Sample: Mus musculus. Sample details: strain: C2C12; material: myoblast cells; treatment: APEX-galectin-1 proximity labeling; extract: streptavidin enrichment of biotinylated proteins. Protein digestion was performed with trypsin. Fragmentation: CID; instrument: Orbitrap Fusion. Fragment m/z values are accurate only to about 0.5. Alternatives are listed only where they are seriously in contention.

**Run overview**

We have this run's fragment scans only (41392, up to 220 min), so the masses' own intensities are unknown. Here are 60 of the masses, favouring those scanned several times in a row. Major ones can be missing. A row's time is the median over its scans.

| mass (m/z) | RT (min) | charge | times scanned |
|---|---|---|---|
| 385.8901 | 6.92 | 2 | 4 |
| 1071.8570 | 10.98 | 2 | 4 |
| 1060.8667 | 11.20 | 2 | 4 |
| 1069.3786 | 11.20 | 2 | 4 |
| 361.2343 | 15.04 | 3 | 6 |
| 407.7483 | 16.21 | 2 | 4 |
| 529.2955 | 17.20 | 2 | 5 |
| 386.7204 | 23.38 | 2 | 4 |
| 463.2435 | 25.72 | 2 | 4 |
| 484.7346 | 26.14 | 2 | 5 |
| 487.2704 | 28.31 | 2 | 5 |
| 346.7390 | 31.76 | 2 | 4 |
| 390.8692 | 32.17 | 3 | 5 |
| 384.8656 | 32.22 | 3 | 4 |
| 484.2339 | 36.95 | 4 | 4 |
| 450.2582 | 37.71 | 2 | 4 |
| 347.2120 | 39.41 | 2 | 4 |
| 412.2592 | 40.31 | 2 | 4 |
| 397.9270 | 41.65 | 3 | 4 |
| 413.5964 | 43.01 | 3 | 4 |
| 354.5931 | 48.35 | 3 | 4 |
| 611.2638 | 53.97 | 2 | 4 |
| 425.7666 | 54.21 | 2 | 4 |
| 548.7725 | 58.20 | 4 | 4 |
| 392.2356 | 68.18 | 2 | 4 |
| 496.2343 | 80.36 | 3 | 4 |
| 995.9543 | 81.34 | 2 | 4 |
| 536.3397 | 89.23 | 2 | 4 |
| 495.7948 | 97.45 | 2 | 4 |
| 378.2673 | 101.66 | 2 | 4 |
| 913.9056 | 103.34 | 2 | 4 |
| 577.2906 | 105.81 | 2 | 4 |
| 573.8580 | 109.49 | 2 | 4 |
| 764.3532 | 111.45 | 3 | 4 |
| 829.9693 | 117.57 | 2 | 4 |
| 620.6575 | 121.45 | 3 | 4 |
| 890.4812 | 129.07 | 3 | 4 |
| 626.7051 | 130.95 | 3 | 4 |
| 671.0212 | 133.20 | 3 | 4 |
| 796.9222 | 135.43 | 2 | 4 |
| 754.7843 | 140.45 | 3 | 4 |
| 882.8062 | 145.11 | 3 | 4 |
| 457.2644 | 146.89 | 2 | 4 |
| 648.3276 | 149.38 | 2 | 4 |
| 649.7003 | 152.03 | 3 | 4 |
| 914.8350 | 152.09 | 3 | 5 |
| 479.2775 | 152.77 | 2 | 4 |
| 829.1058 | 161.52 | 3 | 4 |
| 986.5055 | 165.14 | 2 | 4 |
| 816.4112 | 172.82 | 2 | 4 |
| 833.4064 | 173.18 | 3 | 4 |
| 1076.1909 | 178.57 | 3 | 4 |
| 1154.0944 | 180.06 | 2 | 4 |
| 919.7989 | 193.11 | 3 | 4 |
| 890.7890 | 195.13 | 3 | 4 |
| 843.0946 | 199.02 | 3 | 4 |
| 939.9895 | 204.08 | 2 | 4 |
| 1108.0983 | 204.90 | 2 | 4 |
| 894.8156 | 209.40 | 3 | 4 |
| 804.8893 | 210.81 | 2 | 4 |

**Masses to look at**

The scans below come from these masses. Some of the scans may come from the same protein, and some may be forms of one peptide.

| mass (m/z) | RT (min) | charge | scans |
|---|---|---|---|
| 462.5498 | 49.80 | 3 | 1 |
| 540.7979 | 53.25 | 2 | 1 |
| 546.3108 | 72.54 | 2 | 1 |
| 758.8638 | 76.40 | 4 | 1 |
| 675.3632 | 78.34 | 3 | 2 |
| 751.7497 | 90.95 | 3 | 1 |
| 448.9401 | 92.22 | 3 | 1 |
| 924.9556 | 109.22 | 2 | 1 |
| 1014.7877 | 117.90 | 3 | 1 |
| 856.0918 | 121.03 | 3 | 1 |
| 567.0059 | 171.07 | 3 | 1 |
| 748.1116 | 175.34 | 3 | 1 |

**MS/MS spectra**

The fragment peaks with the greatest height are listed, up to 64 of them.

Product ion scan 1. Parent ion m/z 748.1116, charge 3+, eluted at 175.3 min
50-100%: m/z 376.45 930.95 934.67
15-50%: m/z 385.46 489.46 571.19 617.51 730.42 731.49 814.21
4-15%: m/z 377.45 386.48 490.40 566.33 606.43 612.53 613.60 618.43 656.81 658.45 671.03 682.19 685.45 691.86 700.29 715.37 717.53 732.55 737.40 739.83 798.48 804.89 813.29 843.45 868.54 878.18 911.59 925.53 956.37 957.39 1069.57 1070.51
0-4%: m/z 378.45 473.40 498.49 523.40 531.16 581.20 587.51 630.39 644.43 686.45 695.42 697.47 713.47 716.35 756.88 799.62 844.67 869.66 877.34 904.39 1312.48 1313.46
Likeliest peptide: VSQSEALQILTAASILQIK[+229.1629] - 99%
Protein: Zinc finger and BTB domain-containing protein 20 (Zbtb20, Q8K0L9)
Peak identities:
  376.45 y1
  489.46 y2
  617.51 y3
  730.42 y4
  930.95 y6
  587.51 y9^2
  531.16 b5
  715.37 b7
  843.45 b8
  1069.57 b10
  713.47 y4-NH3
  697.47 b7-H2O
  612.53 b12-H2O^2
  377.45 y1 M+1
  490.40 y2 M+1
  618.43 y3 M+1
  731.49 y4 M+1
  1070.51 b10 M+1

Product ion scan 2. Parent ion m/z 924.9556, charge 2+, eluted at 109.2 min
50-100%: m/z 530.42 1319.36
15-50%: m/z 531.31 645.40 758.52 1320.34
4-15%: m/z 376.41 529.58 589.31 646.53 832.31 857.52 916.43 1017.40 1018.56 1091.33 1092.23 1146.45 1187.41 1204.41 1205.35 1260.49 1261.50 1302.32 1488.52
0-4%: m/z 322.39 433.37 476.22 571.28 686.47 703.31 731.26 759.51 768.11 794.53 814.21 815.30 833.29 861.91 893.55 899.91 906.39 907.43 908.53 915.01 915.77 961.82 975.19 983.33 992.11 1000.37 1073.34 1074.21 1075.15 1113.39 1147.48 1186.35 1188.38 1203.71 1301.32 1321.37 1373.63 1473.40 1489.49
Likeliest peptide: TC[+57.0215]VDINEC[+57.0215]VLDPGK[+229.1629] - 99%
Protein: Fibrillin-1 (Fbn1, Q61554)
Peak identities:
  376.41 y1
  433.37 y2
  530.42 y3
  645.40 y4
  758.52 y5
  857.52 y6
  1017.40 y7
  1146.45 y8
  1260.49 y9
  1373.63 y10
  794.53 y12^2
  476.22 b4
  589.31 b5
  703.31 b6
  832.31 b7
  992.11 b8
  1091.33 b9
  1204.41 b10
  1319.36 b11
  1473.40 b13
  1000.37 y7-NH3
  571.28 b5-H2O
  814.21 b7-H2O
  815.30 b7-NH3
  975.19 b8-NH3
  1073.34 b9-H2O
  1074.21 b9-NH3
  1186.35 b10-H2O
  1187.41 b10-NH3
  1302.32 b11-NH3
  531.31 y3 M+1
  646.53 y4 M+1
  759.51 y5 M+1
  833.29 b7 M+1
  1018.56 y7 M+1
  1092.23 b9 M+1
  1147.48 y8 M+1
  1188.38 b10-NH3 M+1
  1205.35 b10 M+1
  1261.50 y9 M+1
  1320.34 b11 M+1

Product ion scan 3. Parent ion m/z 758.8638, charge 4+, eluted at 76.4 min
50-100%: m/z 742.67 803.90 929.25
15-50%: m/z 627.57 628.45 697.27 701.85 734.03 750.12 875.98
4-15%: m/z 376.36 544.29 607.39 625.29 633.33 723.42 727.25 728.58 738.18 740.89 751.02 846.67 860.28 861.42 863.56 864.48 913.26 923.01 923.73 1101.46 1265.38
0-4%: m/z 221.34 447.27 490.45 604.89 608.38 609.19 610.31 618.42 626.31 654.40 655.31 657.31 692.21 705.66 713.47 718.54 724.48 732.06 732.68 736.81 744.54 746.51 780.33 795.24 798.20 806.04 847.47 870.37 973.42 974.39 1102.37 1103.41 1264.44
Likeliest peptide: TFC[+57.0215]SEPEK[+229.1629]VDK[+229.1629]DNEDFQESNR - 99%
Protein: Ceruloplasmin (Cp, Q61147)
Peak identities:
  376.36 y3
  633.33 y5
  780.33 y6
  627.57 y10^2
  806.04 y11^2
  863.56 y12^2
  803.90 y16^3
  929.25 y19^3
  625.29 b5
  626.31 b5 M+1

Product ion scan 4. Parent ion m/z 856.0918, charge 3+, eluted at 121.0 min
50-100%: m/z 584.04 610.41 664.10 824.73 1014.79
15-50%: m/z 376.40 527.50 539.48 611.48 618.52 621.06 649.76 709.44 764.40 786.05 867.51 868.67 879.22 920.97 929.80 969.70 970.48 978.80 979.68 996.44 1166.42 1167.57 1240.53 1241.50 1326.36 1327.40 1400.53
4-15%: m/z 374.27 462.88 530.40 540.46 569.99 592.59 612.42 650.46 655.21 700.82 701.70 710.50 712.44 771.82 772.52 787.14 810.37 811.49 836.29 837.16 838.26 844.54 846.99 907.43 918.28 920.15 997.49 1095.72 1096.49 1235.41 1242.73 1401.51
Likeliest peptide: [+229.1629]-GWGPHC[+57.0215]EIC[+57.0215]PFEGTVAYK[+229.1629] - 99%
Protein: Fibrillin-1 (Fbn1, Q61554)
Peak identities:
  376.40 y1
  539.48 y2
  610.41 y3
  709.44 y4
  810.37 y5
  867.51 y6
  996.44 y7
  1240.53 y9
  621.06 y9^2
  1400.53 y10
  700.82 y10^2
  970.48 y14^2
  530.40 b3
  764.40 b5
  462.88 b6^2
  527.50 b7^2
  1166.42 b8
  584.04 b8^2
  664.10 b9^2
  712.44 b10^2
  786.05 b11^2
  879.22 b13^2
  929.80 b14^2
  978.80 b15^2
  1014.79 b16^2
  1096.49 b17^2
  907.43 b6-NH3
  540.46 y2 M+1
  611.48 y3 M+1
  710.50 y4 M+1
  811.49 y5 M+1
  868.67 y6 M+1
  997.49 y7 M+1
  1167.57 b8 M+1
  1241.50 y9 M+1
  1401.51 y10 M+1

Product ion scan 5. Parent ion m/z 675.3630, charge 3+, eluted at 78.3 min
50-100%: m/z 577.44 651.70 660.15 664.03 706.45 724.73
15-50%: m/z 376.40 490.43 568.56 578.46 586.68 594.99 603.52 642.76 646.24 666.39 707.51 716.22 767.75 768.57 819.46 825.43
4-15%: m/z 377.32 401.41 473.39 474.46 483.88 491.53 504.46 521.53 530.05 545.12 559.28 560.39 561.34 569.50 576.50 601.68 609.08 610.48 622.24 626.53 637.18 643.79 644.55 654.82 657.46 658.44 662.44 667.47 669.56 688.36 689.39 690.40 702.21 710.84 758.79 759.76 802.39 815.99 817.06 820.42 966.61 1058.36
Likeliest peptide: VNK[+229.1629]DNEEFLESNK[+229.1629] - 99%
Protein: Ceruloplasmin (Cp, Q61147)
Peak identities:
  376.40 y1
  490.43 y2
  577.44 y3
  706.45 y4
  819.46 y5
  966.61 y6
  483.88 y6^2
  642.76 y12^3
  530.05 b7^2
  603.52 b8^2
  660.15 b9^2
  724.73 b10^2
  473.39 y2-NH3
  560.39 y3-NH3
  815.99 b12-H2O^2
  377.32 y1 M+1
  491.53 y2 M+1
  561.34 y3-NH3 M+1
  578.46 y3 M+1
  707.51 y4 M+1
  820.42 y5 M+1

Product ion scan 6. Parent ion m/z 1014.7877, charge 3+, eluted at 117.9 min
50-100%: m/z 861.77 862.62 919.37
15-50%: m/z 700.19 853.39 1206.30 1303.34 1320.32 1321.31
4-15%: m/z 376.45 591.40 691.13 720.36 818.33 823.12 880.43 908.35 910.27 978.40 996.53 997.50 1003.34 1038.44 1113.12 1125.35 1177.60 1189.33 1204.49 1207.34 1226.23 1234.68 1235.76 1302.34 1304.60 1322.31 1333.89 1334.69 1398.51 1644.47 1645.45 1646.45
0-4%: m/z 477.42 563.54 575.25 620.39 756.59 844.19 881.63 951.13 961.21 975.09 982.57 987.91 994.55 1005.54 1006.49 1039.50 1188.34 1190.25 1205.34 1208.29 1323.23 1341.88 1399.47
Likeliest peptide: TC[+57.0215]VDVNEC[+57.0215]DLNPNIC[+57.0215]LSGTC[+57.0215]ENTK[+229.1629] - 99%
Protein: Fibrillin-1 (Fbn1, Q61554)
Peak identities:
  591.40 y3
  720.36 y4
  880.43 y5
  1038.44 y7
  1125.35 y8
  1398.51 y10
  861.77 y13^2
  919.37 y14^2
  1113.12 y17^2
  1177.60 y18^2
  1234.68 y19^2
  575.25 b5
  818.33 b7
  978.40 b8
  1206.30 b10
  1320.32 b11
  1644.47 b14
  823.12 b14^2
  1003.34 b17^2
  1333.89 b23^2
  961.21 b8-NH3
  1188.34 b10-H2O
  1189.33 b10-NH3
  1302.34 b11-H2O
  1303.34 b11-NH3
  700.19 b12-H2O^2 or y10^2
  853.39 y13-NH3^2 or y13-H2O^2
  910.27 y14-NH3^2 or y14-H2O^2
  1039.50 y7 M+1
  1190.25 b10-NH3 M+1
  1207.34 b10 M+1
  1321.31 b11 M+1

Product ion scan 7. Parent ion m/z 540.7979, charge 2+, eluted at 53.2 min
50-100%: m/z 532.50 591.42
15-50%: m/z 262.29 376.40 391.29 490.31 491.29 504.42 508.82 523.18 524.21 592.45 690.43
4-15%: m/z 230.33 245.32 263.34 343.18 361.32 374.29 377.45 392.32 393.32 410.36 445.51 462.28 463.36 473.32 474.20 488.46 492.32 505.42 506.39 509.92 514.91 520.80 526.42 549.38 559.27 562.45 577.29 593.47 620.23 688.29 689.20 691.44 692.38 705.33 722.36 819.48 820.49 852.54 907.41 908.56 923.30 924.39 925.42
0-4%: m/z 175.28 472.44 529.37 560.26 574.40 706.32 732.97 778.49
Likeliest peptide: FNEVSQK[+229.1629] - 98%
Protein: Fibrillin-1 (Fbn1, Q61554)
Peak identities:
  376.40 y1
  504.42 y2
  591.42 y3
  690.43 y4
  819.48 y5
  410.36 y5^2
  262.29 b2
  391.29 b3
  490.31 b4
  577.29 b5
  705.33 b6
  574.40 y3-NH3
  245.32 b2-NH3
  374.29 b3-NH3
  473.32 b4-NH3
  559.27 b5-H2O
  688.29 b6-NH3
  462.28 a4
  549.38 a5
  377.45 y1 M+1
  392.32 b3 M+1
  491.29 b4 M+1
  505.42 y2 M+1
  592.45 y3 M+1
  691.44 y4 M+1
  706.32 b6 M+1
  820.49 y5 M+1

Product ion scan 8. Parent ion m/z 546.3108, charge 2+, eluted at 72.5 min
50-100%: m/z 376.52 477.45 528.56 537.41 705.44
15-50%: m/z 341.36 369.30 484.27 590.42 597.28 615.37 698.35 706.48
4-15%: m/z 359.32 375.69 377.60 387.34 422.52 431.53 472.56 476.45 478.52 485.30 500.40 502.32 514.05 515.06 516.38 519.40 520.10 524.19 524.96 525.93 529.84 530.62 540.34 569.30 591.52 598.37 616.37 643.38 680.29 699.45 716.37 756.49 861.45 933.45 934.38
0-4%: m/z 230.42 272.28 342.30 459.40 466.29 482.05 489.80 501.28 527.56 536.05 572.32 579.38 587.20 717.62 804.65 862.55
Likeliest peptide: ETGVDLTK[+229.1629] - 99%
Protein: Stress-70 protein, mitochondrial (Hspa9, P38647)
Peak identities:
  376.52 y1
  477.45 y2
  590.42 y3
  705.44 y4
  804.65 y5
  387.34 b4
  502.32 b5
  615.37 b6
  716.37 b7
  459.40 y2-H2O
  369.30 b4-H2O
  484.27 b5-H2O
  597.28 b6-H2O
  698.35 b7-H2O
  537.41 prec-H2O^2
  377.60 y1 M+1
  478.52 y2 M+1
  485.30 b5-H2O M+1
  591.52 y3 M+1
  598.37 b6-H2O M+1
  616.37 b6 M+1
  699.45 b7-H2O M+1
  706.48 y4 M+1

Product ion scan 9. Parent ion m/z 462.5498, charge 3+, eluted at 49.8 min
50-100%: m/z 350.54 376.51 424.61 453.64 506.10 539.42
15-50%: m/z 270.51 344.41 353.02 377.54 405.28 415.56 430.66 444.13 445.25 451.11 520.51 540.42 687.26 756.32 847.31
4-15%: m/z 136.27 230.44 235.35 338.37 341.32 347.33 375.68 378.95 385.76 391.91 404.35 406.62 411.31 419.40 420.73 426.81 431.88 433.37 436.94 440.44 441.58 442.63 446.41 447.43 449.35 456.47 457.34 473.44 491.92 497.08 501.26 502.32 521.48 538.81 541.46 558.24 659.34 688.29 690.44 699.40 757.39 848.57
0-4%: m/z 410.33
Likeliest peptide: HEAYGEC[+57.0215]YK[+229.1629] - 95%
Protein: Collagen alpha-2(VI) chain (Col6a2, Q02788)
Peak identities:
  376.51 y1
  539.42 y2
  699.40 y3
  350.54 y3^2
  338.37 b3
  501.26 b4
  558.24 b5
  687.26 b6
  344.41 b6^2
  847.31 b7
  424.61 b7^2
  506.10 b8^2
  270.51 y2^2 or b5-H2O^2
  136.27 imm Y
  377.54 y1 M+1
  502.32 b4 M+1
  540.42 y2 M+1
  688.29 b6 M+1

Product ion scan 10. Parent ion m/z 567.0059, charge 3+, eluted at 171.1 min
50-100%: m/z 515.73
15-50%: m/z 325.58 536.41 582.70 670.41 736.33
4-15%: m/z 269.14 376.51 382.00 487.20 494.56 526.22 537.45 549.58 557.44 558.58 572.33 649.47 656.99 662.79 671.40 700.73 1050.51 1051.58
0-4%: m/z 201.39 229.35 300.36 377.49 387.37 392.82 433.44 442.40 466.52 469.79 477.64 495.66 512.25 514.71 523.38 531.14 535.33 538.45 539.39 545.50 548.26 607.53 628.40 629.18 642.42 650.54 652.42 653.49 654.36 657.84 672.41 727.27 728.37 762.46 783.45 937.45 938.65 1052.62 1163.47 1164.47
Likeliest peptide: DIASGLIGPLILC[+57.0215]K[+229.1629] - 99%
Protein: Ceruloplasmin (Cp, Q61147)
Peak identities:
  376.51 y1
  536.41 y2
  649.47 y3
  325.58 y3^2
  382.00 y4^2
  487.20 y6^2
  515.73 y7^2
  572.33 y8^2
  628.40 y9^2
  656.99 y10^2
  700.73 y11^2
  736.33 y12^2
  229.35 b2
  387.37 b4
  557.44 b6
  670.41 b7
  937.45 b10
  1050.51 b11
  526.22 b11^2
  582.70 b12^2
  662.79 b13^2
  652.42 b7-H2O
  377.49 y1 M+1
  537.45 y2 M+1
  650.54 y3 M+1
  653.49 b7-H2O M+1
  671.40 b7 M+1
  1051.58 b11 M+1

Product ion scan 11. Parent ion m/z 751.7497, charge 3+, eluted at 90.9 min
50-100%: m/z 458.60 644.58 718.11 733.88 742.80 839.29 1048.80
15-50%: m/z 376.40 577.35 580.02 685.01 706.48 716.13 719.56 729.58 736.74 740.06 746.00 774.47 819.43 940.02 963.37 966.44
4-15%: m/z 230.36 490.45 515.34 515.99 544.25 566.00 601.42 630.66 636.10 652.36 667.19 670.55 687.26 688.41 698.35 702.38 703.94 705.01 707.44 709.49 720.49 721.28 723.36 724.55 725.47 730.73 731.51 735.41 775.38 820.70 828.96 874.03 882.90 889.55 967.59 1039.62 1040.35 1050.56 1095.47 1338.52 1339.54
Against scan 5, this peptide measures about 229.16 Da heavier. Recurring here: scan 5's y1, y2, y3, y4, y5 and y6. Shifted by that mass, divided by the ion's charge: scan 5's b7^2 to 644.58, b8^2 to 718.11, b9^2 to 774.47, b10^2 to 839.29.
Likeliest peptide: [+229.1629]-VNK[+229.1629]DNEEFLESNK[+229.1629] - 99%
Protein: Ceruloplasmin (Cp, Q61147)
Peak identities:
  376.40 y1
  490.45 y2
  577.35 y3
  706.48 y4
  819.43 y5
  966.44 y6
  1095.47 y7
  1338.52 y9
  963.37 y12^2
  458.60 b4^2
  515.34 b5^2
  580.02 b6^2
  644.58 b7^2
  718.11 b8^2
  774.47 b9^2
  839.29 b10^2
  882.90 b11^2
  688.41 y4-H2O
  746.00 prec-H2O^3
  707.44 y4 M+1
  967.59 y6 M+1
  1339.54 y9 M+1

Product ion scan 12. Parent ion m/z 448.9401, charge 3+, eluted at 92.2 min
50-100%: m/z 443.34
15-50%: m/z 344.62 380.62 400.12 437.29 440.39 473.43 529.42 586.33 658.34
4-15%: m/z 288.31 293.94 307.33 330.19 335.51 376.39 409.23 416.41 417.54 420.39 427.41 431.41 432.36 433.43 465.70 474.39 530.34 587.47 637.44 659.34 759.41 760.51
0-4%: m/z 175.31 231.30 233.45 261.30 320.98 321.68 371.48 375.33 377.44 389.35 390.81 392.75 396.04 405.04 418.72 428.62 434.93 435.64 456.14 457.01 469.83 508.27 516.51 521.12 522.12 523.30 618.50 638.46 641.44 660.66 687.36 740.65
Likeliest peptide: DK[+229.1629]LTELQLR - 98%
Protein: Transmembrane emp24 domain-containing protein 4 (Tmed4, Q8R1V4)
Peak identities:
  288.31 y2
  416.41 y3
  658.34 y5
  759.41 y6
  380.62 y6^2
  473.43 b2
  586.33 b3
  687.36 b4
  344.62 b4^2
  409.23 b5^2
  465.70 b6^2
  529.42 y4 or b7^2
  443.34 prec-H2O^3
  474.39 b2 M+1
  587.47 b3 M+1
  659.34 y5 M+1
  760.51 y6 M+1

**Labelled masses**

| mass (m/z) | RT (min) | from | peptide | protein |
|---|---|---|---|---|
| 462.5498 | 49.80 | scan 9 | HEAYGEC[+57.0215]YK[+229.1629] | Col6a2 |
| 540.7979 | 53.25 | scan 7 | FNEVSQK[+229.1629] | Fbn1 |
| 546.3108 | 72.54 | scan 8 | ETGVDLTK[+229.1629] | Hspa9 |
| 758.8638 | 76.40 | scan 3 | TFC[+57.0215]SEPEK[+229.1629]VDK[+229.1629]DNEDFQESNR | Cp |
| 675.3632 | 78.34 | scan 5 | VNK[+229.1629]DNEEFLESNK[+229.1629] | Cp |
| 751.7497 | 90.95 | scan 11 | [+229.1629]-VNK[+229.1629]DNEEFLESNK[+229.1629] | Cp |
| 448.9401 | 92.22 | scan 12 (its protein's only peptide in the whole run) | DK[+229.1629]LTELQLR | Tmed4 (rests on one peptide) |
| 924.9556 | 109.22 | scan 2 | TC[+57.0215]VDINEC[+57.0215]VLDPGK[+229.1629] | Fbn1 |
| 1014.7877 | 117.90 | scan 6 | TC[+57.0215]VDVNEC[+57.0215]DLNPNIC[+57.0215]LSGTC[+57.0215]ENTK[+229.1629] | Fbn1 |
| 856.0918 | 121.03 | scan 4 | [+229.1629]-GWGPHC[+57.0215]EIC[+57.0215]PFEGTVAYK[+229.1629] | Fbn1 |
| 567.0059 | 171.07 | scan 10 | DIASGLIGPLILC[+57.0215]K[+229.1629] | Cp |
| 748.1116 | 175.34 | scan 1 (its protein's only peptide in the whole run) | VSQSEALQILTAASILQIK[+229.1629] | Zbtb20 (rests on one peptide) |

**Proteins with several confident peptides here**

- Scans 2, 4, 6 and 7: 4 peptides of Fibrillin-1 (Fbn1, Q61554). These scans cover residues 279-285, 1279-1302, 1972-1985 and 2372-2389 of its 2873 residues.
- Scans 3, 5, 10 and 11: 3 peptides of Ceruloplasmin (Cp, Q61147). These scans cover residues 187-200, 237-257 and 940-952 of its 1061 residues.